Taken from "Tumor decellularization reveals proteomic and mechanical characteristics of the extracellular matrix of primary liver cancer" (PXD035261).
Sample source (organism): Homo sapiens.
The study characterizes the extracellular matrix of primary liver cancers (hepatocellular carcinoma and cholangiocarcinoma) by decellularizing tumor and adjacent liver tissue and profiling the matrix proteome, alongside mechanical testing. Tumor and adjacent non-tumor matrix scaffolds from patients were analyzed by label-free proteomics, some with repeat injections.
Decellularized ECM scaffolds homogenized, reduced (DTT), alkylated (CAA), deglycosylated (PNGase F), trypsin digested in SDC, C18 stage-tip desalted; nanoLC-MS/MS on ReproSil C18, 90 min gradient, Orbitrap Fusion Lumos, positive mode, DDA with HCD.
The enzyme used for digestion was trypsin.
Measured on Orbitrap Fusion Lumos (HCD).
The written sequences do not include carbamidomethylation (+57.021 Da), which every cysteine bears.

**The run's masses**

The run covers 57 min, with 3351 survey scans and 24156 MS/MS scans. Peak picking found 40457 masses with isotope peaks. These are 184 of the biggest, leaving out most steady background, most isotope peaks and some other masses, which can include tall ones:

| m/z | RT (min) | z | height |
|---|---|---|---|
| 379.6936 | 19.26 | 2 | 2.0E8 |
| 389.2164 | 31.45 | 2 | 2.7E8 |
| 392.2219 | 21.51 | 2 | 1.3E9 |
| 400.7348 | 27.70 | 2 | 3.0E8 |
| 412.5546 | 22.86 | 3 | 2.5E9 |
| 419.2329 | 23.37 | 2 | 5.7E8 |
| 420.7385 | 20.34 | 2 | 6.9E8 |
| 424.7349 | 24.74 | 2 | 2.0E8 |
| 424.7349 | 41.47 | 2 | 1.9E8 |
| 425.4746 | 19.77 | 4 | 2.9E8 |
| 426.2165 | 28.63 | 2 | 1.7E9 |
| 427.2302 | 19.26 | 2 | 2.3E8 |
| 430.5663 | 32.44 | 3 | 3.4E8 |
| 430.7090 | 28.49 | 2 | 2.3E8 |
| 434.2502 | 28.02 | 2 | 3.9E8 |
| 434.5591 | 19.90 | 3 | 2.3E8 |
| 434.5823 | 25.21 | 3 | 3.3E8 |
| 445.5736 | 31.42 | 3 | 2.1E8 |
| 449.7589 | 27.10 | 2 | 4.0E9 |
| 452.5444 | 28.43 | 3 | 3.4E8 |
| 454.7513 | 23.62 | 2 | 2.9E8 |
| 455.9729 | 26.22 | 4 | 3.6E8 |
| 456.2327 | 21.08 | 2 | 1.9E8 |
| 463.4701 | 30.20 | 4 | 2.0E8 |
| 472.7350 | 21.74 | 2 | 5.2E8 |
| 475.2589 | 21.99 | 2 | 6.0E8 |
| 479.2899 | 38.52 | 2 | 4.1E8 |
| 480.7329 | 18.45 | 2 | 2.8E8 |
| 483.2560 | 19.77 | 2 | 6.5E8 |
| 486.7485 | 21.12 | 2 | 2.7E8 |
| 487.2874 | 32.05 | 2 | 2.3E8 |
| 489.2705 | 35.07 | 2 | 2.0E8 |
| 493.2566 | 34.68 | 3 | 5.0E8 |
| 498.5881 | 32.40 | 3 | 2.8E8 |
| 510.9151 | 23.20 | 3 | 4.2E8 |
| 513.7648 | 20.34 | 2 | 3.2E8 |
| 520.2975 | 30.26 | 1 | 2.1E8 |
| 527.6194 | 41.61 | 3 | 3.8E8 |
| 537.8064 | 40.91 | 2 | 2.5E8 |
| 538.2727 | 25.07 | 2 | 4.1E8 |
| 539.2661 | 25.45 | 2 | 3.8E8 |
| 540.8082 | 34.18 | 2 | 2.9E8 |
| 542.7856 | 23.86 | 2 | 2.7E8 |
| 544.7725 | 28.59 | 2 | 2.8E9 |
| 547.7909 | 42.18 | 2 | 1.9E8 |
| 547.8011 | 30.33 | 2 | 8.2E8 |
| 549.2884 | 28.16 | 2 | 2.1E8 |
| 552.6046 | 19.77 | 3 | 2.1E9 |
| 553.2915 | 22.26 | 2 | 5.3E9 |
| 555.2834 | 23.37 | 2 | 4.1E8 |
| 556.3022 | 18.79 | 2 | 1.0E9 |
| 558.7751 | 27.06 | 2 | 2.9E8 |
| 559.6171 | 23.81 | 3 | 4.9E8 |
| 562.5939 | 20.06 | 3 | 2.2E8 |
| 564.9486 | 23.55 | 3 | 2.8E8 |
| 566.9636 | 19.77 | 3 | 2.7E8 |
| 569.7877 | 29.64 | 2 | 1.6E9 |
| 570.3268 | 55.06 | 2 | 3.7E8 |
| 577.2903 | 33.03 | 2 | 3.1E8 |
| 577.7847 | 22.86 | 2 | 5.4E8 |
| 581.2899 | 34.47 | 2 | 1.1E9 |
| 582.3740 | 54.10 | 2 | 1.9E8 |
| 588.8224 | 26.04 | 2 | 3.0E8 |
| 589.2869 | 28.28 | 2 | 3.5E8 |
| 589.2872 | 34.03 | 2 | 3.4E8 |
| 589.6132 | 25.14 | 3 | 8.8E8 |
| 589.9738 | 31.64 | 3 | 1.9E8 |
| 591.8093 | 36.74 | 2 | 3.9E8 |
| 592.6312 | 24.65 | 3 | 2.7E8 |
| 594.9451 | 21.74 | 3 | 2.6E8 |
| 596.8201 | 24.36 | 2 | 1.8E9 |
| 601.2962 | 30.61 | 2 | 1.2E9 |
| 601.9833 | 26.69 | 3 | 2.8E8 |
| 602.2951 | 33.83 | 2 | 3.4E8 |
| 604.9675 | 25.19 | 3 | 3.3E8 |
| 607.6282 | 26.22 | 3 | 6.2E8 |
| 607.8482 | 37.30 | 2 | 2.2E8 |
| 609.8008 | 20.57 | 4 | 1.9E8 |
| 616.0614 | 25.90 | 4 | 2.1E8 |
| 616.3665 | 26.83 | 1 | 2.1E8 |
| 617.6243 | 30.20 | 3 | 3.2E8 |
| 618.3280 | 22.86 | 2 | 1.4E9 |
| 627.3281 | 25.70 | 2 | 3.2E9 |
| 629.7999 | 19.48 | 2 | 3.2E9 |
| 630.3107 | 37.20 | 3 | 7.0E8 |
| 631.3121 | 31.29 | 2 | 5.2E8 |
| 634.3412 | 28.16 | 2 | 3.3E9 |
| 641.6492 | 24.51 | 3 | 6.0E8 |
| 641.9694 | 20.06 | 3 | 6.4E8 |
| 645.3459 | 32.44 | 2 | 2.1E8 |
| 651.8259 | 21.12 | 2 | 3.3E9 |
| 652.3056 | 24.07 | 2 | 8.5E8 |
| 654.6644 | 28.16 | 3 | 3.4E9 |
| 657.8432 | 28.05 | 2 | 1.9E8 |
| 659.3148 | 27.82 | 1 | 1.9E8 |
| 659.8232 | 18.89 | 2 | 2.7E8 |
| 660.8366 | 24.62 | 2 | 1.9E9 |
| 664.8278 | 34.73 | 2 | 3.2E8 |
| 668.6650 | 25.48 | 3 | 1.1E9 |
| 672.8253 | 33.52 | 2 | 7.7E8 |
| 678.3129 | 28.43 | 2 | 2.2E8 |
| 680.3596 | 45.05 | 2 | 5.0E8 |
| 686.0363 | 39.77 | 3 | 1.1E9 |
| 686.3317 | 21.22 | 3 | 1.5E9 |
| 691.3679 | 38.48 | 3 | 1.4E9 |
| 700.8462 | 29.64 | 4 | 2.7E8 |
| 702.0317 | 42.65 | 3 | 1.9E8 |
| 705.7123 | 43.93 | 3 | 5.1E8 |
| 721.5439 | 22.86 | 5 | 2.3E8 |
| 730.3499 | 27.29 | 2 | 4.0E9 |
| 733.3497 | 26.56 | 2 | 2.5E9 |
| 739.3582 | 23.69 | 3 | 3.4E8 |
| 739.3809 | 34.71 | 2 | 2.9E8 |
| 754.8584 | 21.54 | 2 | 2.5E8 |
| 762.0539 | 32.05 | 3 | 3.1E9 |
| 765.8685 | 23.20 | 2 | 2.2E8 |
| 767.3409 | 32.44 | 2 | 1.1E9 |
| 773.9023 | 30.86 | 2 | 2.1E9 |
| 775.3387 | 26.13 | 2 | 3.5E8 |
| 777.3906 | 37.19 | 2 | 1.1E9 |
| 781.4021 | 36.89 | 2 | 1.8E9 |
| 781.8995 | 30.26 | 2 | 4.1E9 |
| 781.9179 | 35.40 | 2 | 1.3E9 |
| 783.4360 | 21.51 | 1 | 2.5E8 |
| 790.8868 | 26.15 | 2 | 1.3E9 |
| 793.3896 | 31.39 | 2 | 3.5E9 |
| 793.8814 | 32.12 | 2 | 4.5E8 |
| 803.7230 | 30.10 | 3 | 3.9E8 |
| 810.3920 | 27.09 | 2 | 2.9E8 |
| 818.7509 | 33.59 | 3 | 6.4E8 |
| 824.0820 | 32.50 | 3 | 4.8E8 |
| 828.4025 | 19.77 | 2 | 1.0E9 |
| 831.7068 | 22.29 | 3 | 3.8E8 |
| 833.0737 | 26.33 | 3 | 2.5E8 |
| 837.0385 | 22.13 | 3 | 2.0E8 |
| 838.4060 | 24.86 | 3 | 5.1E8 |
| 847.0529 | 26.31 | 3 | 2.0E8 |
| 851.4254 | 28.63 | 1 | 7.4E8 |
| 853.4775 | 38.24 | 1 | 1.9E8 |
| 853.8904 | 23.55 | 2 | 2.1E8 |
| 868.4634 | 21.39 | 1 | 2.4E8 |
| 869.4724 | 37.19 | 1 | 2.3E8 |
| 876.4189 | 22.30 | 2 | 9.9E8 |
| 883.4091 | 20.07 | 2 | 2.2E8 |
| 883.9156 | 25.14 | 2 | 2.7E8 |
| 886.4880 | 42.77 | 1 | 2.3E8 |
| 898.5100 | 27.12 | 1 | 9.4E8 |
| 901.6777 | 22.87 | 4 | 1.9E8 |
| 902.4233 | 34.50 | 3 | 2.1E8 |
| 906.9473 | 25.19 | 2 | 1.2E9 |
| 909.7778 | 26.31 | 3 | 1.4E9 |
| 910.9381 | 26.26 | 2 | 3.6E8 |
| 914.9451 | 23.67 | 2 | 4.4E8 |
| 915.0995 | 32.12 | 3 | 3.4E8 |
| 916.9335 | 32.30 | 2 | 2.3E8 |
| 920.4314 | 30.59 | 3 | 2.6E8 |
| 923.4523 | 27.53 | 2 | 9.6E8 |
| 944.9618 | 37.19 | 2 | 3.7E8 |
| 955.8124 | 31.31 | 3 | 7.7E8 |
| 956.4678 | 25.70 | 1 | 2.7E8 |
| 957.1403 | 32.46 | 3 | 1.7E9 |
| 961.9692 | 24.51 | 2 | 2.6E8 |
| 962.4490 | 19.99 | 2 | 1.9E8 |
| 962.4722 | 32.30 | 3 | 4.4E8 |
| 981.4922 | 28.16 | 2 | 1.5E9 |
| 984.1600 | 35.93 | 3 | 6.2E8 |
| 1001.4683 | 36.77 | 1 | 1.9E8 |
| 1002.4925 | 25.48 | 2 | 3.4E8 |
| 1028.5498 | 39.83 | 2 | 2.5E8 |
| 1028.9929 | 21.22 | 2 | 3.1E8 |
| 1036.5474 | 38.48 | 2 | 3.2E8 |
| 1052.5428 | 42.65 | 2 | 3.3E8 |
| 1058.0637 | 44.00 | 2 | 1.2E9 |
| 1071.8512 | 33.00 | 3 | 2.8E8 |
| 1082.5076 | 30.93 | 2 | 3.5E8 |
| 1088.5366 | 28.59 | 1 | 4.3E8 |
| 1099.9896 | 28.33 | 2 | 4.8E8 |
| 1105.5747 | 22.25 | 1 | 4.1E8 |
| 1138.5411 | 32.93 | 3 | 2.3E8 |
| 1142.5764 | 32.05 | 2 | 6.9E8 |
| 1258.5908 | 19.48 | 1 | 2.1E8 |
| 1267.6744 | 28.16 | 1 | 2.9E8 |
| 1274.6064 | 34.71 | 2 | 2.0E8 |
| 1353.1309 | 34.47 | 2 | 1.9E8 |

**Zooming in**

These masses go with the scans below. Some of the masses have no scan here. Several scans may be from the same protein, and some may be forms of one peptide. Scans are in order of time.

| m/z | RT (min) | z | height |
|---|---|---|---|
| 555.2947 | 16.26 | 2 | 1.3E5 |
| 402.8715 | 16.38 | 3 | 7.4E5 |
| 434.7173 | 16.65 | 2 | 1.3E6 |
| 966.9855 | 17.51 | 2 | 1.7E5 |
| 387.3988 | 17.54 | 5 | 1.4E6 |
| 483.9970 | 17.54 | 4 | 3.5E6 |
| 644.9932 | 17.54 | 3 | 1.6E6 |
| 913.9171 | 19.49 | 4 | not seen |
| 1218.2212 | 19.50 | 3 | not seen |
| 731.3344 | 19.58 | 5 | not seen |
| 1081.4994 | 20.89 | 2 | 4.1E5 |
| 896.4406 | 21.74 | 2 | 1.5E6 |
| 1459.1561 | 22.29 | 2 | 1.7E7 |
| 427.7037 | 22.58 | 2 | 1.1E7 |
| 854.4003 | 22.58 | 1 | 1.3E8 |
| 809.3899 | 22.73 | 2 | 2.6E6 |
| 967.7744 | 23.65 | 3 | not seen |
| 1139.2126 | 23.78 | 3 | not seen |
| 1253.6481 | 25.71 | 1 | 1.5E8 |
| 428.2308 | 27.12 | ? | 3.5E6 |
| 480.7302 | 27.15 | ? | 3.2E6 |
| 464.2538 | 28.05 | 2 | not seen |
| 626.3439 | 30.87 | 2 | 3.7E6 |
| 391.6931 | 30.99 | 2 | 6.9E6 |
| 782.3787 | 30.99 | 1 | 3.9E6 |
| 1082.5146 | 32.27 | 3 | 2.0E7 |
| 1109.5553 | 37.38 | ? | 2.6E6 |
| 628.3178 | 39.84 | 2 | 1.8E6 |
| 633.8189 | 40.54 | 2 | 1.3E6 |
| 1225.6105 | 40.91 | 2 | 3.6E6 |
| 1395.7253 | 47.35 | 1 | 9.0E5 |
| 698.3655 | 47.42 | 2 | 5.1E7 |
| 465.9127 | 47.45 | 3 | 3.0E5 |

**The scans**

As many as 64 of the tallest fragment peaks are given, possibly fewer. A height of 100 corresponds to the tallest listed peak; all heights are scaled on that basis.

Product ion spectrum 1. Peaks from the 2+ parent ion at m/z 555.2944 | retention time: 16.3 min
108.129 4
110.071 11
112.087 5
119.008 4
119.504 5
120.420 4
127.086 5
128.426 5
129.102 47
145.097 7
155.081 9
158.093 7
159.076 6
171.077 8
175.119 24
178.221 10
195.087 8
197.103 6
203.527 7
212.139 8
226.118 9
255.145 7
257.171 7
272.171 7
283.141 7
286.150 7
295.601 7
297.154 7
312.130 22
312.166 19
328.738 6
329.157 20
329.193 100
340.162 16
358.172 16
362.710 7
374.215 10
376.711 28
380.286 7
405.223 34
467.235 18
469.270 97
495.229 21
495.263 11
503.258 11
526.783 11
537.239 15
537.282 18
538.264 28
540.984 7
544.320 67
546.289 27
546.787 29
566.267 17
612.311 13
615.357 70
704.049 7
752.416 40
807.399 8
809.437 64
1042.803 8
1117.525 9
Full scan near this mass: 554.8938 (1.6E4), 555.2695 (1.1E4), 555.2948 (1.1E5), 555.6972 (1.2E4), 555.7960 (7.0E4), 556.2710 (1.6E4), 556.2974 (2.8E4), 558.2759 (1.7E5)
Rank 1: GDKGHAGLAGAR (confidence 99%)
Source protein: Collagen alpha-2(I) chain (COL1A2, P08123)
Interpreted peaks:
175.119: y1
374.215: y4
544.320: y6
615.357: y7
752.416: y8
376.711: y8^2
809.437: y9
405.223: y9^2
469.270: y10^2
526.783: y11^2
358.172: b4
495.229: b5
566.267: b6
158.093: y1-NH3
286.150: y3-NH3
283.141: b3-H2O
340.162: b4-H2O
467.235: a5
546.289: p-H2O^2
195.087: GH internal
110.071: immonium H
112.087: immonium R-NH3
546.787: p-H2O^2 isotope

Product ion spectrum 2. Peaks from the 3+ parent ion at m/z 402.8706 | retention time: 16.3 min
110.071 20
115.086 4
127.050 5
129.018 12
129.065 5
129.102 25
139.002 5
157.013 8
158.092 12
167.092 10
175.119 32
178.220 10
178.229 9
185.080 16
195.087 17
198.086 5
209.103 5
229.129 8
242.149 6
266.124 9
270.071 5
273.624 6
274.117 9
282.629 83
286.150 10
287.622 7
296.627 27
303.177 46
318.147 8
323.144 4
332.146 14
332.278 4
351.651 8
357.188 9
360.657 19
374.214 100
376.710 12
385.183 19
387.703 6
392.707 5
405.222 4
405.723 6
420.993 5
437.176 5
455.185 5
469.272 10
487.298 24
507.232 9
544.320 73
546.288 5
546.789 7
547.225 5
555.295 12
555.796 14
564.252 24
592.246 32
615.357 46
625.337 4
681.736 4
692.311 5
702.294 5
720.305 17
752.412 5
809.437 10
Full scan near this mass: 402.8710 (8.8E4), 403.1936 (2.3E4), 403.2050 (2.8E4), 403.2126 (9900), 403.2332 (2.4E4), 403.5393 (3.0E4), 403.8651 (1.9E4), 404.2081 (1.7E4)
Compared with scan 1, the neutral mass is about 97.02 Da heavier. Recurring here: scan 1's y4, y6, y7, y8, y8^2, y9, y9^2 and y10^2. Shifted by that mass: that scan's b4 to 455.185 (b5 here), b5 to 592.246 (b6 here).
Rank 1: N(-nh3)GDKGHAGLAGAR (confidence 75%) or something else (confidence 25%)
Source protein: Collagen alpha-2(I) chain (COL1A2, P08123), if the peptide is right
Interpreted peaks:
175.119: y1
303.177: y3
374.214: y4
487.298: y5
544.320: y6
615.357: y7
752.412: y8
376.710: y8^2
809.437: y9
405.222: y9^2
469.272: y10^2
555.295: y12^2
270.071: b3
455.185: b5
592.246: b6
296.627: b6^2
332.146: b7^2
720.305: b8
360.657: b8^2
158.092: y1-NH3
229.129: y2-NH3
286.150: y3-NH3
357.188: y4-NH3
546.288: y12-H2O^2
437.176: b5-H2O
287.622: b6-H2O^2
702.294: b8-H2O
351.651: b8-H2O^2
127.050: a2
564.252: a6
692.311: a8
129.065: AG internal
167.092: GH-CO internal
195.087: GH internal
209.103: HA internal
242.149: AGL internal
266.124: GHA internal
323.144: GHAG internal
110.071: immonium H
555.796: y12^2 isotope

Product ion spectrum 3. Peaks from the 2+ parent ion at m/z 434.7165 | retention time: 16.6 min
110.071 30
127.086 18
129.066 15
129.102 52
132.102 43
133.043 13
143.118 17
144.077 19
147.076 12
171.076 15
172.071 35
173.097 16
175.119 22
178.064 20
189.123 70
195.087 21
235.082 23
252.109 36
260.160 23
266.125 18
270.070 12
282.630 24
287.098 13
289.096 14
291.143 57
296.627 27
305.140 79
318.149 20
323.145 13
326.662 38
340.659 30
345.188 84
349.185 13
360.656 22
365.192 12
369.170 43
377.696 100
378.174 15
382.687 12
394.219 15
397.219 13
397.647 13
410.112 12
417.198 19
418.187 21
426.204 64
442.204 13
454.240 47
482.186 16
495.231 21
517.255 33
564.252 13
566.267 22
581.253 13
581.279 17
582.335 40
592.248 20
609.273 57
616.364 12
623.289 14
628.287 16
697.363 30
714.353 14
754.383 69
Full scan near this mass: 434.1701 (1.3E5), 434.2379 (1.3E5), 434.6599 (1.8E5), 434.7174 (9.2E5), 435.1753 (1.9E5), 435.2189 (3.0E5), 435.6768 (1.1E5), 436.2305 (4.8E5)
Rank 1: NGDKGHAGL (confidence 99%)
Source protein: Collagen alpha-2(I) chain (COL1A2, P08123)
Interpreted peaks:
132.102: y1
189.123: y2
260.160: y3
397.219: y4
454.240: y5
582.335: y6
697.363: y7
349.185: y7^2
754.383: y8
377.696: y8^2
172.071: b2
287.098: b3
609.273: b6
305.140: b6^2
340.659: b7^2
369.170: b8^2
270.070: b3-NH3
592.248: b6-NH3
296.627: b6-NH3^2
360.656: b8-NH3^2
144.077: a2
581.279: a6
426.204: p-NH3^2
129.066: AG internal
195.087: GH internal
266.125: GHA internal
323.145: GHAG internal
394.219: KGHA internal
110.071: immonium H

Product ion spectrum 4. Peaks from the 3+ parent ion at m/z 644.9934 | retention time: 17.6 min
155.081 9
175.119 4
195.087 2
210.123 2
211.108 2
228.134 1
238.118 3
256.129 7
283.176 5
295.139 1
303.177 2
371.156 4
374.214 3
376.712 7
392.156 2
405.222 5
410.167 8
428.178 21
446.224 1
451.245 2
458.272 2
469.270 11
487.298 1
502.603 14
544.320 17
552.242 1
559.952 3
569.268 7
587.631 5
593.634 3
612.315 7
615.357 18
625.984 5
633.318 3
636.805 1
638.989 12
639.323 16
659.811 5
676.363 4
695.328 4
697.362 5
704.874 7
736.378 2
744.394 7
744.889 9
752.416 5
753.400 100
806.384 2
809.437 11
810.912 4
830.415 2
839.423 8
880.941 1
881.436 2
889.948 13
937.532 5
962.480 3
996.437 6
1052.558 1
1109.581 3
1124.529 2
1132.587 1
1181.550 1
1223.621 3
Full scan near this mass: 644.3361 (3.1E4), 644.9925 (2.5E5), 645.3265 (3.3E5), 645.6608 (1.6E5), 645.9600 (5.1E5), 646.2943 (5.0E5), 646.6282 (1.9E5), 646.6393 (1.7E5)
Compared with scan 1, the neutral mass is about 823.38 Da heavier. Recurring here: scan 1's y4, y6, y7, y8, y8^2, y9, y9^2 and y10^2. Shifted by that mass: that scan's b4 to 1181.550 (b13 here).
Rank 1: GPTGDPGKNGDKGHAGLAGAR (confidence 99%)
Source protein: Collagen alpha-2(I) chain (COL1A2, P08123)
Interpreted peaks:
175.119: y1
303.177: y3
374.214: y4
487.298: y5
544.320: y6
615.357: y7
752.416: y8
376.712: y8^2
809.437: y9
405.222: y9^2
937.532: y10
469.270: y10^2
1052.558: y11
1109.581: y12
1223.621: y13
612.315: y13^2
676.363: y14^2
704.874: y15^2
753.400: y16^2
810.912: y17^2
839.423: y18^2
559.952: y18^3
889.948: y19^2
593.634: y19^3
625.984: y20^3
155.081: b2
256.129: b3
428.178: b5
996.437: b11
1124.529: b12
1181.550: b13
659.811: b14^2
695.328: b15^2
744.394: y16-H2O^2
744.889: y16-NH3^2
830.415: y18-H2O^2
880.941: y19-H2O^2
881.436: y19-NH3^2
238.118: b3-H2O
295.139: b4-H2O
410.167: b5-H2O
806.384: b9-H2O
228.134: a3
638.989: p-H2O^3
639.323: p-NH3^3
195.087: GH internal
283.176: PGK internal
371.156: PTGD internal
569.268: PGKNGD internal

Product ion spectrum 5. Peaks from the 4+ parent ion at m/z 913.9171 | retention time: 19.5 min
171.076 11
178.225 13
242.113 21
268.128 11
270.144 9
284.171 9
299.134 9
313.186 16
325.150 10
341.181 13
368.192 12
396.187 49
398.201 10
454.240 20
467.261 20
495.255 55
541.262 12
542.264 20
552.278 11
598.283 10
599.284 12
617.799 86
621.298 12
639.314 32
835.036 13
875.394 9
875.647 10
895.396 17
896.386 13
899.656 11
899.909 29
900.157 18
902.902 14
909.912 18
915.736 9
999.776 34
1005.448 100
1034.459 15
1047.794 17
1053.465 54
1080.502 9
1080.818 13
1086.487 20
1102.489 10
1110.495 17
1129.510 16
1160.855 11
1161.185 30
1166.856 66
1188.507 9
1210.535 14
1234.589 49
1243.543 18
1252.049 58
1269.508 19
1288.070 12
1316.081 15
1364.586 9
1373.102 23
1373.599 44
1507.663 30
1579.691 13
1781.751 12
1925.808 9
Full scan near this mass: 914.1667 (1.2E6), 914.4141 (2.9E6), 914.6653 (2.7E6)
Rank 1: GPP(ox)GAVGSP(ox)GVNGAP(ox)GEAGRDGNP(ox)GNDGPP(ox)GRDGQP(ox)GHK (confidence 20%) or GP(ox)PGAVGSP(ox)GVNGAP(ox)GEAGRDGNP(ox)GNDGPP(ox)GRDGQP(ox)GHK (confidence 15%) or something else (confidence 65%)
Source protein: Collagen alpha-2(I) chain (COL1A2, P08123), if the peptide is right
Interpreted peaks under the best match:
284.171: y2
454.240: y4
1234.589: y12
617.799: y12^2
902.902: y18^2
1102.489: y22^2
1252.049: y25^2
835.036: y25^3
1316.081: y27^2
1373.102: y28^2
915.736: y28^3
1034.459: y32^3
1579.691: y33^2
1053.465: y33^3
1086.487: y34^3
1166.856: y37^3
875.394: y37^4
899.656: y38^4
268.128: b3
325.150: b4
396.187: b5
495.255: b6
552.278: b7
639.314: b8
1507.663: b33^2
1005.448: b33^3
1243.543: y25-NH3^2
1364.586: y28-NH3^2
621.298: b8-H2O
368.192: a5
467.261: a6
171.076: P(ox)G internal
242.113: QP(ox) internal
270.144: P(ox)GV internal
299.134: GQP(ox) internal
341.181: P(ox)GAV internal
398.201: P(ox)GAVG internal
875.647: y37^4 isotope
899.909: y38^4 isotope
900.157: y38^4 2nd isotope
1373.599: y28^2 isotope

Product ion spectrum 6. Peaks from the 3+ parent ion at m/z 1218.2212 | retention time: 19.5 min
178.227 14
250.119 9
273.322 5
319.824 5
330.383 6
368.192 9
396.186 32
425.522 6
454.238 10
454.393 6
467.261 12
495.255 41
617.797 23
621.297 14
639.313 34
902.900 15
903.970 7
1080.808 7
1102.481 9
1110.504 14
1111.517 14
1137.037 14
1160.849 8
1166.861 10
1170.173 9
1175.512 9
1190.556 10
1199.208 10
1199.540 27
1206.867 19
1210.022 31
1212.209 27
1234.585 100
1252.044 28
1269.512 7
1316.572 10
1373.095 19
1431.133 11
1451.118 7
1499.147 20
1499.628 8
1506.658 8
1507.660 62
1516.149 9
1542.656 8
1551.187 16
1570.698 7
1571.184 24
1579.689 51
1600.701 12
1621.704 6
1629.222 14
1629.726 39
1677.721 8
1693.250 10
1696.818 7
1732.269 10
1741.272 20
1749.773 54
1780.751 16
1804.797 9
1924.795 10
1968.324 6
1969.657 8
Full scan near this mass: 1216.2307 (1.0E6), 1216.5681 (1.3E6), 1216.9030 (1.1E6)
Rank 1: GPP(ox)GAVGSP(ox)GVNGAP(ox)GEAGRDGNP(ox)GNDGPP(ox)GRDGQP(ox)GHK (confidence 35%) or something else (confidence 65%)
Source protein: Collagen alpha-2(I) chain (COL1A2, P08123), if the peptide is right
Interpreted peaks:
454.238: y4
1234.585: y12
617.797: y12^2
1804.797: y18
902.900: y18^2
1102.481: y22^2
1252.044: y25^2
1373.095: y28^2
1551.187: y32^2
1579.689: y33^2
1629.222: y34^2
1693.250: y36^2
1749.773: y37^2
1199.208: y38^3
396.186: b5
495.255: b6
639.313: b8
1210.022: b27^2
1507.660: b33^2
1542.656: y32-NH3^2
1570.698: y33-H2O^2
1571.184: y33-NH3^2
1741.272: y37-NH3^2
250.119: b3-H2O
621.297: b8-H2O
1499.147: b33-NH3^2
368.192: a5
467.261: a6
1212.209: p-H2O^3
1199.540: y38^3 isotope
1629.726: y34^2 isotope

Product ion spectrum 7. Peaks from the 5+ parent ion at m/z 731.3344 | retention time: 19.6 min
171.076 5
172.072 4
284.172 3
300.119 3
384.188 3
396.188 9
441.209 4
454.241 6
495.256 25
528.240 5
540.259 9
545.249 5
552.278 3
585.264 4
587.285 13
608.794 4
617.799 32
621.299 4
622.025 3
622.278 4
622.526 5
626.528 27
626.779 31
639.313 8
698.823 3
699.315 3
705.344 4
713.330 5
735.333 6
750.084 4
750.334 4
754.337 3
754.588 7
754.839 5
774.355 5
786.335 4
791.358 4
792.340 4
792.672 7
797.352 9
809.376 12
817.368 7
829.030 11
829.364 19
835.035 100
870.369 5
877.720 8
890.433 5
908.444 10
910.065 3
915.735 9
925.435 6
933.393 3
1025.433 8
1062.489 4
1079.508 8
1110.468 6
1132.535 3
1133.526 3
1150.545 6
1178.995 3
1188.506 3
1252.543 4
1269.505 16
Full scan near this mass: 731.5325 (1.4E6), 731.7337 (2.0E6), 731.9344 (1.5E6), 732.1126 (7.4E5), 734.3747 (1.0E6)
Rank 1: GPP(ox)GAVGSP(ox)GVNGAP(ox)GEAGRDGNP(ox)GNDGPP(ox)GRDGQP(ox)GHK (confidence 20%) or GP(ox)PGAVGSP(ox)GVNGAP(ox)GEAGRDGNP(ox)GNDGPP(ox)GRDGQP(ox)GHK (confidence 15%) or something else (confidence 65%)
Source protein: Collagen alpha-2(I) chain (COL1A2, P08123), if the peptide is right
Interpreted peaks under the best match:
284.172: y2
454.241: y4
617.799: y12^2
817.368: y16^2
545.249: y16^3
735.333: y22^3
797.352: y24^3
835.035: y25^3
877.720: y27^3
915.735: y28^3
396.188: b5
495.256: b6
552.278: b7
639.313: b8
809.376: b10
908.444: b11
1079.508: b13
1150.545: b14
608.794: y12-H2O^2
621.299: b8-H2O
890.433: b11-H2O
1062.489: b13-NH3
1132.535: b14-H2O
1133.526: b14-NH3
171.076: P(ox)G internal
172.072: NG internal
300.119: P(ox)GE internal
384.188: P(ox)GVN internal
441.209: P(ox)GVNG internal

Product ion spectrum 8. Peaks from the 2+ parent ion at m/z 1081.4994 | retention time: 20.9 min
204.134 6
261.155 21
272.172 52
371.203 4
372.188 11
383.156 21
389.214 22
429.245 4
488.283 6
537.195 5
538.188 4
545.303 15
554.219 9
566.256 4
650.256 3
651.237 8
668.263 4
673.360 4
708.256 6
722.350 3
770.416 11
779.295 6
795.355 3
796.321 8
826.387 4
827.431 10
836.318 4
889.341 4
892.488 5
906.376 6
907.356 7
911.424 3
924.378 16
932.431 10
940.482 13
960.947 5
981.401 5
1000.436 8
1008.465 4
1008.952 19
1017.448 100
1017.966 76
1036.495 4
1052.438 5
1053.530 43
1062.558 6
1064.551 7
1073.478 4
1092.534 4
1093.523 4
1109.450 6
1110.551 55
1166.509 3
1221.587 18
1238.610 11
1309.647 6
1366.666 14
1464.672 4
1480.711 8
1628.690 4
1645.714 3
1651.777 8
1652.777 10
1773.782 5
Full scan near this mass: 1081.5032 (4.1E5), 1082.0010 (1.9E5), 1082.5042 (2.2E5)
Rank 1: GAP(ox)GPDGNNGAQGP(ox)P(ox)GPQGVQGGK (confidence 75%) or something else (confidence 25%)
Source protein: Collagen alpha-2(I) chain (COL1A2, P08123), if the peptide is right
Interpreted peaks:
204.134: y2
261.155: y3
389.214: y4
488.283: y5
545.303: y6
673.360: y7
770.416: y8
827.431: y9
940.482: y10
1053.530: y11
1110.551: y12
1238.610: y13
1309.647: y14
1366.666: y15
1480.711: y16
1651.777: y18
826.387: y18^2
932.431: y20^2
960.947: y21^2
796.321: b9
924.378: b11
1052.438: b12
1109.450: b13
1773.782: b20
371.203: y4-H2O
372.188: y4-NH3
1036.495: y11-NH3
1093.523: y12-NH3
1221.587: y13-NH3
1008.465: y22-H2O^2
1008.952: y22-NH3^2
779.295: b9-NH3
836.318: b10-NH3
906.376: b11-H2O
907.356: b11-NH3
383.156: P(ox)GPD internal
554.219: P(ox)GPDGN internal
566.256: P(ox)P(ox)GPQG internal
1652.777: y18 isotope

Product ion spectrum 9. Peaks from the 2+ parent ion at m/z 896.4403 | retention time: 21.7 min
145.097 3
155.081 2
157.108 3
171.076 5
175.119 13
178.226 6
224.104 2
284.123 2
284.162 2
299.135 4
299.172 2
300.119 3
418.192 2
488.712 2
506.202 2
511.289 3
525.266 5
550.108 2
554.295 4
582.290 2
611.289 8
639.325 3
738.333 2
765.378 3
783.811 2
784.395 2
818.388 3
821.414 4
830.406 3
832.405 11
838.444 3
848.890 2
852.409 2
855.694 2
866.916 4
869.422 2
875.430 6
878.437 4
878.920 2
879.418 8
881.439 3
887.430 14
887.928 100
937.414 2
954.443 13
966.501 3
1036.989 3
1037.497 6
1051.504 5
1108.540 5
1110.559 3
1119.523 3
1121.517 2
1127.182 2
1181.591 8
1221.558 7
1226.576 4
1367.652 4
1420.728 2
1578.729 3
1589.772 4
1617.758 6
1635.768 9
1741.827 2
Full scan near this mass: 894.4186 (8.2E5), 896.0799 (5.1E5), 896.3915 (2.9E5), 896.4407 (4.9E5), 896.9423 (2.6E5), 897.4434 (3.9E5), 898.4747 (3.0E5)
Rank 1: RGPNGEAGSAGPP(ox)GP(ox)P(ox)GLR (confidence 70%) or something else (confidence 30%)
Source protein: Collagen alpha-2(I) chain (COL1A2, P08123), if the peptide is right
Interpreted peaks:
175.119: y1
838.444: y8
966.501: y10
1110.559: y12
1181.591: y13
1367.652: y15
1635.768: y18
818.388: y18^2
611.289: b6
954.443: b11
1221.558: b14
1617.758: b18
157.108: y1-H2O
554.295: y5-NH3
821.414: y8-NH3
878.437: y9-NH3
582.290: y13-H2O^2
937.414: b11-NH3
1589.772: a18
887.430: p-H2O^2
887.928: p-NH3^2
155.081: GP internal
171.076: P(ox)G internal
284.123: P(ox)GP(ox) internal
284.162: P(ox)GL internal

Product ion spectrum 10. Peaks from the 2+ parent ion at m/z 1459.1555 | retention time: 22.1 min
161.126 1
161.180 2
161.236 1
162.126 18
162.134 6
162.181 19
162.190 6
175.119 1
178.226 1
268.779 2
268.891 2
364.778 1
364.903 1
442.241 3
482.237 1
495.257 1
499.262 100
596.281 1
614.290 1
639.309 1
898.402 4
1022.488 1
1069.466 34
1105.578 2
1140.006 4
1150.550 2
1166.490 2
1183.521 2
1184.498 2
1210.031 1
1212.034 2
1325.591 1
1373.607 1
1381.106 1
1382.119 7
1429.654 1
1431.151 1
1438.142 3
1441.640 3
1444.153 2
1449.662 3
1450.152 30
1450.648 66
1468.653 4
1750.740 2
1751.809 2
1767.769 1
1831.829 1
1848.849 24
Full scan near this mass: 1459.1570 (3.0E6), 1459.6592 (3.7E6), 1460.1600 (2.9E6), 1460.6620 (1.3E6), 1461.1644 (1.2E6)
Rank 1: GPP(ox)GAVGSP(ox)GVNGAP(ox)GEAGRDGNP(ox)GNDGPP(ox)GR (confidence 35%) or something else (confidence 65%)
Source protein: Collagen alpha-2(I) chain (COL1A2, P08123), if the peptide is right
Interpreted peaks:
175.119: y1
442.241: y4
499.262: y5
614.290: y6
898.402: y9
1069.466: y11
1184.498: y12
1468.653: y15
1767.769: y18
1140.006: y24^2
1183.521: y25^2
1212.034: y26^2
1325.591: y29^2
1382.119: y30^2
495.257: b6
639.309: b8
1022.488: b12
1150.550: b14
1449.662: b17
1848.849: b21
1210.031: b27^2
482.237: y5-NH3
596.281: y6-H2O
1166.490: y12-H2O
1750.740: y18-NH3
1373.607: y30-NH3^2
1831.829: b21-NH3
1450.152: p-H2O^2
1450.648: p-NH3^2

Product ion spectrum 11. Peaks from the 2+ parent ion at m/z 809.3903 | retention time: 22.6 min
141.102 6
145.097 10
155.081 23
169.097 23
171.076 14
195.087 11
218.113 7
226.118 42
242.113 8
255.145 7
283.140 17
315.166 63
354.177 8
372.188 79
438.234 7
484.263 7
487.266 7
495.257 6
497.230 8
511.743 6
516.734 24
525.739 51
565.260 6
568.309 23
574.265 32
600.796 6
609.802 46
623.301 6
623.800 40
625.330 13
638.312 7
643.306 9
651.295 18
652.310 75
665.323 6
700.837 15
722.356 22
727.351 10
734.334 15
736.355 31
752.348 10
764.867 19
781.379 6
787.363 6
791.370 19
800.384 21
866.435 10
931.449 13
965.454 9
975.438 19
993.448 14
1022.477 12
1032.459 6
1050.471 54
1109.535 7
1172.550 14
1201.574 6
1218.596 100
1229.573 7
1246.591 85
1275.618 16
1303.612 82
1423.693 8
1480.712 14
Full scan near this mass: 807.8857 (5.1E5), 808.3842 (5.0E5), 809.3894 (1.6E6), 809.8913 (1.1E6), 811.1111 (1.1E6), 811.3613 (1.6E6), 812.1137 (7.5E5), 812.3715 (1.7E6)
Rank 1: HGNRGETGPSGPVGPAGA (confidence 99%)
Source protein: Collagen alpha-2(I) chain (COL1A2, P08123)
Interpreted peaks:
218.113: y3
315.166: y4
372.188: y5
568.309: y7
625.330: y8
866.435: y11
1423.693: y16
1480.712: y17
195.087: b2
651.295: b6
752.348: b7
993.448: b10
497.230: b10^2
1050.471: b11
525.739: b11^2
574.265: b12^2
1246.591: b13
623.800: b13^2
1303.612: b14
652.310: b14^2
700.837: b15^2
736.355: b16^2
764.867: b17^2
734.334: b7-H2O
975.438: b10-H2O
1032.459: b11-H2O
516.734: b11-H2O^2
565.260: b12-H2O^2
1229.573: b13-NH3
643.306: b14-H2O^2
727.351: b16-H2O^2
623.301: a6
965.454: a10
1022.477: a11
1218.596: a13
1275.618: a14
800.384: p-H2O^2
141.102: PA-CO internal
155.081: GP internal
169.097: PA internal
226.118: GPA internal
242.113: GPS internal
283.140: GPAG internal
438.234: PSGPV internal
495.257: PSGPVG internal

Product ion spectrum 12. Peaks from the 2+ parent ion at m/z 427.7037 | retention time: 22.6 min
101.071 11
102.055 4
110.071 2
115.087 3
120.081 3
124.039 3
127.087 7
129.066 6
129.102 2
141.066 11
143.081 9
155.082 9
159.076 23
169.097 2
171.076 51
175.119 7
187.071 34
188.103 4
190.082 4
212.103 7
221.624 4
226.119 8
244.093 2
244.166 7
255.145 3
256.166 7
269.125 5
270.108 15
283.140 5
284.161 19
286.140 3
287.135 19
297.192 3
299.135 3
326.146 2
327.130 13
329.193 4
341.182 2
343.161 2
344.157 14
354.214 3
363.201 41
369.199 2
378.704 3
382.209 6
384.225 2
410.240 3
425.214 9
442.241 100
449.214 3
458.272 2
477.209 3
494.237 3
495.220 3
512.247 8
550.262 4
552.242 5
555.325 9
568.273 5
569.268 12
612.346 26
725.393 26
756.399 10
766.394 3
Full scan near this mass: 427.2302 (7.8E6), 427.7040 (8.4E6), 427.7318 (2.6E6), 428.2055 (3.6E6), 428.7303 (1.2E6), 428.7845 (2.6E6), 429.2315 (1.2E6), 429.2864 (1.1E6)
Rank 1: GEVGPAGPNG (confidence 99%)
Source protein: Collagen alpha-2(I) chain (COL1A2, P08123)
Interpreted peaks:
190.082: y2
287.135: y3
344.157: y4
512.247: y6
569.268: y7
187.071: b2
286.140: b3
343.161: b4
568.273: b7
269.125: y3-H2O
270.108: y3-NH3
326.146: y4-H2O
327.130: y4-NH3
495.220: y6-NH3
552.242: y7-NH3
550.262: b7-H2O
159.076: a2
226.119: GPA internal
283.140: GPAG internal
102.055: immonium E

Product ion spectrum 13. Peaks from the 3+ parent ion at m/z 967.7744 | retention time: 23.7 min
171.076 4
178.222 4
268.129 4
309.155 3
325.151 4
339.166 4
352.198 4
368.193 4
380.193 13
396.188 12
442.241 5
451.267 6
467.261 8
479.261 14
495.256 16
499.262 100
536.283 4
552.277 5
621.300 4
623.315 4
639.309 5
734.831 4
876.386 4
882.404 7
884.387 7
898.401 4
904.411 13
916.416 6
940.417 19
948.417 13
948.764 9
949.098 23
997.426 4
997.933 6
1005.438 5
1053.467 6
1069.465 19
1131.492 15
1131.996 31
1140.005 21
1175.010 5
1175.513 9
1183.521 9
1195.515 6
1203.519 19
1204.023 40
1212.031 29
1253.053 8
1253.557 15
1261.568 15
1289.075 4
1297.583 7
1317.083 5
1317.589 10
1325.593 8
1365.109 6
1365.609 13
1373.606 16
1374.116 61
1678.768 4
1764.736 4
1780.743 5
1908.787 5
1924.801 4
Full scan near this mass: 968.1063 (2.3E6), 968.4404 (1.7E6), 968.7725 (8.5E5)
Rank 1: GPP(ox)GAVGSPGVNGAP(ox)GEAGRDGNP(ox)GNDGPP(ox)GR (confidence 15%) or GPPGAVGSP(ox)GVNGAP(ox)GEAGRDGNP(ox)GNDGPP(ox)GR (confidence 10%) or GPP(ox)GAVGSP(ox)GVNGAPGEAGRDGNP(ox)GNDGPP(ox)GR (confidence 10%) or something else (confidence 65%)
Source protein: Collagen alpha-2(I) chain (COL1A2, P08123), if the peptide is right
Interpreted peaks under the best match:
442.241: y4
499.262: y5
898.401: y9
1069.465: y11
734.831: y15^2
884.387: y18^2
948.417: y20^2
1005.438: y21^2
1131.996: y24^2
1175.513: y25^2
1204.023: y26^2
1253.557: y27^2
1289.075: y28^2
1317.589: y29^2
1374.116: y30^2
916.416: y30^3
948.764: y31^3
268.129: b3
325.151: b4
396.188: b5
495.256: b6
552.277: b7
639.309: b8
1195.515: y26-NH3^2
1365.109: y30-H2O^2
1365.609: y30-NH3^2
621.300: b8-H2O
368.193: a5
467.261: a6
171.076: P(ox)G internal
339.166: PP(ox)GA internal
949.098: y31^3 isotope

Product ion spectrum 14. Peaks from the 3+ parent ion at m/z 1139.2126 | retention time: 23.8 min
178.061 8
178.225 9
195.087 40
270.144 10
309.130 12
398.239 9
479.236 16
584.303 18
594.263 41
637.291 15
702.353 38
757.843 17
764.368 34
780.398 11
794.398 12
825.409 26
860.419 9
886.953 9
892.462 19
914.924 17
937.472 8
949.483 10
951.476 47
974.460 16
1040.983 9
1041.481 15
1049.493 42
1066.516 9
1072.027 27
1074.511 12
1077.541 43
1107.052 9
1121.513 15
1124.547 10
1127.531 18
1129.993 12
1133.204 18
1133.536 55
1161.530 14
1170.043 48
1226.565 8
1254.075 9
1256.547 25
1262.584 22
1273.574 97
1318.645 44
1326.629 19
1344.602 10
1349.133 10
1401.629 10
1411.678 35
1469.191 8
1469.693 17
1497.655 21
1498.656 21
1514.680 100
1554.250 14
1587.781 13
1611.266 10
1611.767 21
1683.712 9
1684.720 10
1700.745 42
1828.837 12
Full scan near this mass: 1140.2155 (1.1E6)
Rank 1: GHNGLDGLKGQP(ox)GAP(ox)GVKGEP(ox)GAP(ox)GENGTP(ox)GQTGAR (confidence 65%) or something else (confidence 35%)
Source protein: Collagen alpha-2(I) chain (COL1A2, P08123), if the peptide is right
Interpreted peaks:
702.353: y7
860.419: y9
974.460: y10
1273.574: y13
637.291: y13^2
1344.602: y14
1401.629: y15
1514.680: y16
757.843: y16^2
1700.745: y18
1828.837: y19
914.924: y19^2
1049.493: y22^2
1170.043: y25^2
1262.584: y27^2
1326.629: y28^2
1411.678: y30^2
1469.191: y31^2
1554.250: y33^2
1611.266: y34^2
1074.511: y34^3
195.087: b2
309.130: b3
479.236: b5
594.263: b6
764.368: b8
892.462: b9
949.483: b10
1077.541: b11
1318.645: b14
1587.781: b17
794.398: b17^2
886.953: b19^2
951.476: b20^2
1072.027: b23^2
1256.547: y13-NH3
1497.655: y16-NH3
1683.712: y18-NH3
1040.983: y22-NH3^2
1161.530: y25-NH3^2
1254.075: y27-NH3^2
1349.133: b29-NH3^2
1133.204: p-H2O^3
1133.536: p-NH3^3
270.144: P(ox)GV internal
398.239: P(ox)GVK internal
584.303: P(ox)GVKGE internal
1041.481: y22-NH3^2 isotope
1469.693: y31^2 isotope
1498.656: y16-NH3 isotope
1611.767: y34^2 isotope
1684.720: y18-NH3 isotope

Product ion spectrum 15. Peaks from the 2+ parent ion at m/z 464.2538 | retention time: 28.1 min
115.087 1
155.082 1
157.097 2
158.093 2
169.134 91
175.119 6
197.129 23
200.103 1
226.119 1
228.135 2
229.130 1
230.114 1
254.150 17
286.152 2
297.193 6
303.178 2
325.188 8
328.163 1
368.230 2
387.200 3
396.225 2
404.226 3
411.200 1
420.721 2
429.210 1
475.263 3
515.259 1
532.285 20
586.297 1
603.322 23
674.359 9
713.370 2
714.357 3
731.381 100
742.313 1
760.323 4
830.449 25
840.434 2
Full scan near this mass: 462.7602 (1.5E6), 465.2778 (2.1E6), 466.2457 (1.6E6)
Rank 1: PVGAAGATGAR (confidence 99%)
Source protein: Collagen alpha-2(I) chain (COL1A2, P08123)
Interpreted peaks:
175.119: y1
303.178: y3
404.226: y4
475.263: y5
532.285: y6
603.322: y7
674.359: y8
731.381: y9
830.449: y10
197.129: b2
254.150: b3
325.188: b4
396.225: b5
158.093: y1-NH3
229.130: y2-NH3
286.152: y3-NH3
387.200: y4-NH3
515.259: y6-NH3
586.297: y7-NH3
713.370: y9-H2O
714.357: y9-NH3
169.134: a2
297.193: a4
368.230: a5
157.097: VG internal
200.103: GAA internal
228.135: VGA internal
230.114: GAT internal

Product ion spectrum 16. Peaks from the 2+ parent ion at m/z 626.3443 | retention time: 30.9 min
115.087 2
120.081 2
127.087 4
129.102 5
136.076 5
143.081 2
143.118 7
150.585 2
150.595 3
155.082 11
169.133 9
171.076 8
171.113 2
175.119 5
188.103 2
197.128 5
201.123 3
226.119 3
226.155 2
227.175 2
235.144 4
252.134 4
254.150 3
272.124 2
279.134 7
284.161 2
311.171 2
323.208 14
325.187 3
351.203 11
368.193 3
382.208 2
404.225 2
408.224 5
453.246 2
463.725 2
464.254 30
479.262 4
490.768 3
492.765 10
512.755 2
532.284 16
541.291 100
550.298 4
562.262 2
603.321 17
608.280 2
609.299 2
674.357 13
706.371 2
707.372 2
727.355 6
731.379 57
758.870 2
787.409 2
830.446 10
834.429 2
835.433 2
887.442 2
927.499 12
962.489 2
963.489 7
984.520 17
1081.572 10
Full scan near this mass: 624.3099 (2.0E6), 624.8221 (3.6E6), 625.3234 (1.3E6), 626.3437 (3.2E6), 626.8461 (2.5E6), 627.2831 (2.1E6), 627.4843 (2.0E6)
Against scan 15, the neutral mass is about 324.18 Da heavier. The peaks in common include scan 15's y1, y4, y6, y7, y8, y9 and y10.
Rank 1: GIPGPVGAAGATGAR (confidence 99%)
Source protein: Collagen alpha-2(I) chain (COL1A2, P08123)
Interpreted peaks:
175.119: y1
404.225: y4
532.284: y6
603.321: y7
674.357: y8
731.379: y9
830.446: y10
927.499: y11
464.254: y11^2
984.520: y12
492.765: y12^2
1081.572: y13
541.291: y13^2
171.113: b2
325.187: b4
143.118: a2
115.087: AA-CO internal
127.087: PG-CO internal
143.081: AA internal
155.082: PG internal
169.133: PV-CO internal
197.128: PV internal
252.134: PGP internal
254.150: GPV internal
311.171: GPVG internal
351.203: PGPV internal
408.224: PGPVG internal
453.246: PVGAAG internal
479.262: PGPVGA internal

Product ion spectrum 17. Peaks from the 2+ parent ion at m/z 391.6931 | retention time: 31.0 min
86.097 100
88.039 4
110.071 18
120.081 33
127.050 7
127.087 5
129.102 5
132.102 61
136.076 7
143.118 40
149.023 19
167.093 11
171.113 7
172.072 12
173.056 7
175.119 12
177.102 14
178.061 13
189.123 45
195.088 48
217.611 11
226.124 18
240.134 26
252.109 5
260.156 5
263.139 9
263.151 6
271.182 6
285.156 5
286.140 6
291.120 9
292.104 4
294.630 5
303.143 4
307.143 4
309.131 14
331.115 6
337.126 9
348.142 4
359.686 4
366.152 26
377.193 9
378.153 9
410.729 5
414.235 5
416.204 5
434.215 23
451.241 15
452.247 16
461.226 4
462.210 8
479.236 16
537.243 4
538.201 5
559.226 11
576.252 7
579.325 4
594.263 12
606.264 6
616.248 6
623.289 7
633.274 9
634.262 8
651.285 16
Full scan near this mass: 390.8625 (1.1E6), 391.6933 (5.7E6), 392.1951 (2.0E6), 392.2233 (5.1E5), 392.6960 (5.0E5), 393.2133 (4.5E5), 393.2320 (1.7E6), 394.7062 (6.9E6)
Rank 1: GHNGLDGL (confidence 99%)
Source protein: Collagen alpha-2(I) chain (COL1A2, P08123)
Interpreted peaks:
132.102: y1
189.123: y2
195.088: b2
309.131: b3
366.152: b4
479.236: b5
594.263: b6
651.285: b7
171.113: y2-H2O
286.140: y3-H2O
291.120: b3-H2O
292.104: b3-NH3
348.142: b4-H2O
461.226: b5-H2O
462.210: b5-NH3
576.252: b6-H2O
633.274: b7-H2O
634.262: b7-NH3
167.093: a2
451.241: a5
623.289: a7
172.072: NG internal
173.056: DG internal
252.109: HN internal
285.156: NGL internal
86.097: immonium L/I
88.039: immonium D
110.071: immonium H

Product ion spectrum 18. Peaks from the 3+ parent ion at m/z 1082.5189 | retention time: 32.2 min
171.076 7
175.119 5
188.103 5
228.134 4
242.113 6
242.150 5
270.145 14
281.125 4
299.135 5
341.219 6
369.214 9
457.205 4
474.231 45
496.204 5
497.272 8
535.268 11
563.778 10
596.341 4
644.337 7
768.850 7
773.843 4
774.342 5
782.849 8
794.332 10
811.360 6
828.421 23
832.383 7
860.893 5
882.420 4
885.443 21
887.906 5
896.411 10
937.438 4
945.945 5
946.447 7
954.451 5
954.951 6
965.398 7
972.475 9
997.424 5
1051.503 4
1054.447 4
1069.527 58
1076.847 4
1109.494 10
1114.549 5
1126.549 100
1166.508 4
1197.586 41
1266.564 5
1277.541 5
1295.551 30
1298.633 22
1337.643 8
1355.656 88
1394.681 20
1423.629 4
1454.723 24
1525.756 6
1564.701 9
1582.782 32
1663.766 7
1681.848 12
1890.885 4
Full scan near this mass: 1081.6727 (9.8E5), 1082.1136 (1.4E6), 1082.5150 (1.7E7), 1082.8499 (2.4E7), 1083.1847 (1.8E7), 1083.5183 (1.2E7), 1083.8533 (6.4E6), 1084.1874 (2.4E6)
Rank 1: no confident match

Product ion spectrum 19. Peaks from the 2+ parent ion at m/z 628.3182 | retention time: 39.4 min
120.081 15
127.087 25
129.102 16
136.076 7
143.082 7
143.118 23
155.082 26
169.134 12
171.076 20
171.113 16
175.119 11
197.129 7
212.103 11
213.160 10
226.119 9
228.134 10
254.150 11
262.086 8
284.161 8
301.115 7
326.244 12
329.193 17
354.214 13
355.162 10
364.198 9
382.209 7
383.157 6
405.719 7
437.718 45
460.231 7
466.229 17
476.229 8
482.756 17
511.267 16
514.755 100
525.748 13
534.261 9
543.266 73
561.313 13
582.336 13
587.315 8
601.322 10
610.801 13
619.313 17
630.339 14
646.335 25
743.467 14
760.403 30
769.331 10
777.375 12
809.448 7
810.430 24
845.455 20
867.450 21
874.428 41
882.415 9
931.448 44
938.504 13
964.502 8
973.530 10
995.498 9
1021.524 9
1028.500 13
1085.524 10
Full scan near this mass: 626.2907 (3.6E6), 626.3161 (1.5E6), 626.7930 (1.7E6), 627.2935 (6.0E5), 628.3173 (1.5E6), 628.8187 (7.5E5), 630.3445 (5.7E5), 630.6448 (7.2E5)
Rank 1: GLGPGPMGLM(ox)GPR (confidence 75%) or GLGPGPM(ox)GLMGPR (confidence 20%)
Source protein: Collagen alpha-2(I) chain (COL1A2, P08123)
Interpreted peaks under the best match:
175.119: y1
329.193: y3
476.229: y4
646.335: y6
777.375: y7
874.428: y8
437.718: y8^2
931.448: y9
466.229: y9^2
1028.500: y10
514.755: y10^2
1085.524: y11
543.266: y11^2
171.113: b2
228.134: b3
382.209: b5
582.336: y6-CH4SO
810.430: y8-CH4SO
405.719: y8-CH4SO^2
867.450: y9-CH4SO
964.502: y10-CH4SO
482.756: y10-CH4SO^2
1021.524: y11-CH4SO
511.267: y11-CH4SO^2
364.198: b5-H2O
143.118: a2
354.214: a5
619.313: p-H2O^2
127.087: GP-CO internal
155.082: GP internal
212.103: GPG internal

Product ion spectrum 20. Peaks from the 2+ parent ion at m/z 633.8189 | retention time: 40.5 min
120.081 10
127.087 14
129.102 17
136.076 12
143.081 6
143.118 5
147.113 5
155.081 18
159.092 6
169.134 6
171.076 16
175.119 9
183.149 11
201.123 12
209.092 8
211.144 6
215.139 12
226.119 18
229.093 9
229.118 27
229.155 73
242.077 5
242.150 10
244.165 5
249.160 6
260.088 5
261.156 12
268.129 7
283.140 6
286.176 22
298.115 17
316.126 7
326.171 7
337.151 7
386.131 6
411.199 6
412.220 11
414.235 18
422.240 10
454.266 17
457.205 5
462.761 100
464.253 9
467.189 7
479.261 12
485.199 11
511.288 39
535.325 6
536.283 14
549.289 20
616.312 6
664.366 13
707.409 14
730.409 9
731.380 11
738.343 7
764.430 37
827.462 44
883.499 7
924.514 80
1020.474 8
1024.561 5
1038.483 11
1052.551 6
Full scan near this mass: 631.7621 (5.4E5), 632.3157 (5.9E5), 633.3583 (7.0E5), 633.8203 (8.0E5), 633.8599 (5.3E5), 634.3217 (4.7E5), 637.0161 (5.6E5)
Rank 1: GSDGSVGPVGPAGPI (confidence 99%)
Source protein: Collagen alpha-2(I) chain (COL1A2, P08123)
Interpreted peaks:
229.155: y2
286.176: y3
454.266: y5
511.288: y6
707.409: y8
764.430: y9
260.088: b3
1038.483: b13
211.144: y2-H2O
242.077: b3-H2O
386.131: b5-H2O
485.199: b6-H2O
738.343: b9-H2O
1020.474: b13-H2O
226.119: GPA internal
283.140: GPAG internal
422.240: PVGPA internal
479.261: PVGPAG internal

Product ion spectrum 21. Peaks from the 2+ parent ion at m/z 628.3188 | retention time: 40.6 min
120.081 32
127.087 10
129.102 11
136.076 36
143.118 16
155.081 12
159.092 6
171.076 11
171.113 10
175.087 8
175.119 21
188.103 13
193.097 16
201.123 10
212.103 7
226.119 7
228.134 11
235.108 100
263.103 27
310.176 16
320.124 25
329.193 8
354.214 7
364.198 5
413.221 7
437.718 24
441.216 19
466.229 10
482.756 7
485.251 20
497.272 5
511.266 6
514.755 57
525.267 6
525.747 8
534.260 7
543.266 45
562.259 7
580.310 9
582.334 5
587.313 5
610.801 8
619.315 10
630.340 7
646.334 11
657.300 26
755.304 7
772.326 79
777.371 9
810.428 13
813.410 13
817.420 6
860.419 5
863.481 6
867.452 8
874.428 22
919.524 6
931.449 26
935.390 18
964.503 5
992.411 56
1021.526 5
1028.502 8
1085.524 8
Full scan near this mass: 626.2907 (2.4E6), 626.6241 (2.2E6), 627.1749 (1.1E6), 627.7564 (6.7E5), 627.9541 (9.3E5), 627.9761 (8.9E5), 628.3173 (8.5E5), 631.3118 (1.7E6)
Rank 1: GLGPGPMGLM(ox)GPR (confidence 55%) or GLGPGPM(ox)GLMGPR (confidence 40%)
Source protein: Collagen alpha-2(I) chain (COL1A2, P08123)
Interpreted peaks under the best match:
175.119: y1
329.193: y3
646.334: y6
777.371: y7
874.428: y8
437.718: y8^2
931.449: y9
466.229: y9^2
1028.502: y10
514.755: y10^2
1085.524: y11
543.266: y11^2
171.113: b2
228.134: b3
582.334: y6-CH4SO
810.428: y8-CH4SO
867.452: y9-CH4SO
964.503: y10-CH4SO
482.756: y10-CH4SO^2
1021.526: y11-CH4SO
511.266: y11-CH4SO^2
364.198: b5-H2O
143.118: a2
619.315: p-H2O^2
212.103: GPG internal

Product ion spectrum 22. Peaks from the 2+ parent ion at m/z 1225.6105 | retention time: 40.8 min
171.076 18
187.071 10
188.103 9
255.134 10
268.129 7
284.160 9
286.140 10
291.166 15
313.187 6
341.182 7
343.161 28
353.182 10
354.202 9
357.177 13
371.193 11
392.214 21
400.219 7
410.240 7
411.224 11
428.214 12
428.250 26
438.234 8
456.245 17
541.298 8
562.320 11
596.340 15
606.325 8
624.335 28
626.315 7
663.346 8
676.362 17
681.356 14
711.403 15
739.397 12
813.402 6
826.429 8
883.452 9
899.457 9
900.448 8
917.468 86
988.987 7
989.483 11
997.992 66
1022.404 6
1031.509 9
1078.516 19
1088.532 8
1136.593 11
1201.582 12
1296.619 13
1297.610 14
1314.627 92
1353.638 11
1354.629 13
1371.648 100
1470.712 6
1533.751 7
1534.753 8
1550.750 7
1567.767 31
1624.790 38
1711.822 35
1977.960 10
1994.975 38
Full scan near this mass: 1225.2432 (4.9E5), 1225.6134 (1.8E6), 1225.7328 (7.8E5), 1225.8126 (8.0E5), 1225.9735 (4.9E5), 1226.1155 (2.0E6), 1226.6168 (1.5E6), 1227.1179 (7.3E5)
Rank 1: no confident match

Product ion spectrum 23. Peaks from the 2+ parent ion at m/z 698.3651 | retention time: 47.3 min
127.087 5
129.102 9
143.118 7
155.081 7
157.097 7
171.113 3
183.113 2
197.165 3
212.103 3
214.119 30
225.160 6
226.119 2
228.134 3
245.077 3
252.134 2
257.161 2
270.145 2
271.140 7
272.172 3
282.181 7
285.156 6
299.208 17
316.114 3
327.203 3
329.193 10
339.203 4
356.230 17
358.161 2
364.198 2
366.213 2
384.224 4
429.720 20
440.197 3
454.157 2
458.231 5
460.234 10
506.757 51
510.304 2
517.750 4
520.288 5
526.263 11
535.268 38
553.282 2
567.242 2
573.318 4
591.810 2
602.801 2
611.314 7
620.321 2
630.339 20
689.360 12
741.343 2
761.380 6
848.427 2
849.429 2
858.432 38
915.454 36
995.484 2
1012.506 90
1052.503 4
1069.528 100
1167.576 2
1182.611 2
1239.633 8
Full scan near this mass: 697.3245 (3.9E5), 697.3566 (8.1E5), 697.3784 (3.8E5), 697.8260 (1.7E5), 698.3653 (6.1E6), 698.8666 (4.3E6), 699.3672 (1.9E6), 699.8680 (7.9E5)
Rank 1: GVGLGPGPMGLMGPR (confidence 99%)
Source protein: Collagen alpha-2(I) chain (COL1A2, P08123)
Interpreted peaks:
272.172: y2
329.193: y3
460.234: y4
573.318: y5
630.339: y6
761.380: y7
858.432: y8
429.720: y8^2
915.454: y9
458.231: y9^2
1012.506: y10
506.757: y10^2
1069.528: y11
535.268: y11^2
1182.611: y12
591.810: y12^2
1239.633: y13
620.321: y13^2
157.097: b2
214.119: b3
327.203: b4
384.224: b5
995.484: y10-NH3
1052.503: y11-NH3
366.213: b5-H2O
520.288: b7-H2O
129.102: a2
299.208: a4
356.230: a5
689.360: p-H2O^2
127.087: GP-CO internal
143.118: GL-CO internal
155.081: GP internal
171.113: GL internal
212.103: GPG internal
228.134: GLG internal
252.134: PGP internal
440.197: PGPMG internal
553.282: PGPMGL internal

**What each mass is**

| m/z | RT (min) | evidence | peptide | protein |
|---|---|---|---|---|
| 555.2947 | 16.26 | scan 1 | GDKGHAGLAGAR | COL1A2 |
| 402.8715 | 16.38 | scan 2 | N(-nh3)GDKGHAGLAGAR (uncertain) | COL1A2, if the peptide is right |
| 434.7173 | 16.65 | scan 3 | NGDKGHAGL | COL1A2 |
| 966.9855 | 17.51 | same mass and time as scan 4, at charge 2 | GPTGDPGKNGDKGHAGLAGAR | COL1A2 |
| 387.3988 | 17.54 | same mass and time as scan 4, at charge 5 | GPTGDPGKNGDKGHAGLAGAR | COL1A2 |
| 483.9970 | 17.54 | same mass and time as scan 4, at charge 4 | GPTGDPGKNGDKGHAGLAGAR | COL1A2 |
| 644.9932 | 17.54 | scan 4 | GPTGDPGKNGDKGHAGLAGAR | COL1A2 |
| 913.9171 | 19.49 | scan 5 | GPP(ox)GAVGSP(ox)GVNGAP(ox)GEAGRDGNP(ox)GNDGPP(ox)GRDGQP(ox)GHK (only a guess) | COL1A2, if the peptide is right |
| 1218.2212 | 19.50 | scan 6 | GPP(ox)GAVGSP(ox)GVNGAP(ox)GEAGRDGNP(ox)GNDGPP(ox)GRDGQP(ox)GHK (only a guess) | COL1A2, if the peptide is right |
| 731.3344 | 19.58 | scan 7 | GPP(ox)GAVGSP(ox)GVNGAP(ox)GEAGRDGNP(ox)GNDGPP(ox)GRDGQP(ox)GHK (only a guess) | COL1A2, if the peptide is right |
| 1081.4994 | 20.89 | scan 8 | GAP(ox)GPDGNNGAQGP(ox)P(ox)GPQGVQGGK (uncertain) | COL1A2, if the peptide is right |
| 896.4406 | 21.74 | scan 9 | RGPNGEAGSAGPP(ox)GP(ox)P(ox)GLR (uncertain) | COL1A2, if the peptide is right |
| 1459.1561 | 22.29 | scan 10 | GPP(ox)GAVGSP(ox)GVNGAP(ox)GEAGRDGNP(ox)GNDGPP(ox)GR (only a guess) | COL1A2, if the peptide is right |
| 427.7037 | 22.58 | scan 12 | GEVGPAGPNG | COL1A2 |
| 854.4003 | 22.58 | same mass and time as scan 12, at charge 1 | GEVGPAGPNG | COL1A2 |
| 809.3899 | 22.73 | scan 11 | HGNRGETGPSGPVGPAGA | COL1A2 |
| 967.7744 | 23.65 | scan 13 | GPP(ox)GAVGSPGVNGAP(ox)GEAGRDGNP(ox)GNDGPP(ox)GR (only a guess) | COL1A2, if the peptide is right |
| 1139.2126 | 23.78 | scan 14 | GHNGLDGLKGQP(ox)GAP(ox)GVKGEP(ox)GAP(ox)GENGTP(ox)GQTGAR (uncertain) | COL1A2, if the peptide is right |
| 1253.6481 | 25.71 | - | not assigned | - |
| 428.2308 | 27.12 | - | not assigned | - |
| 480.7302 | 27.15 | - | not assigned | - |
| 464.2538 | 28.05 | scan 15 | PVGAAGATGAR | COL1A2 |
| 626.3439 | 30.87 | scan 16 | GIPGPVGAAGATGAR | COL1A2 |
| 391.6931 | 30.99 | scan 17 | GHNGLDGL | COL1A2 |
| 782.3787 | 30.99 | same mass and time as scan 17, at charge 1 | GHNGLDGL | COL1A2 |
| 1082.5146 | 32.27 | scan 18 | not assigned | - |
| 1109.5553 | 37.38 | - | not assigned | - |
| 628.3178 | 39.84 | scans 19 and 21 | GLGPGPMGLM(ox)GPR (site uncertain) | COL1A2 |
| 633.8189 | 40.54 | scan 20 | GSDGSVGPVGPAGPI | COL1A2 |
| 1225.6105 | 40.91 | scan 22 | not assigned | - |
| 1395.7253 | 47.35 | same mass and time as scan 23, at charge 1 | GVGLGPGPMGLMGPR | COL1A2 |
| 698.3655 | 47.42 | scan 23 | GVGLGPGPMGLMGPR | COL1A2 |
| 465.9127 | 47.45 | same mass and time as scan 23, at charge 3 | GVGLGPGPMGLMGPR | COL1A2 |

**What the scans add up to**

- Scans 1, 3, 4, 11, 12, 15, 16, 17, 19, 20, 21 and 23: 11 peptides of Collagen alpha-2(I) chain (COL1A2, P08123). These scans cover residues 85-99, 181-188, 235-249, 328-342, 499-519, 715-724 and 975-992 of its 1366 residues. Scans 2, 5, 6, 7, 8, 9, 10, 13 and 14 may belong here too.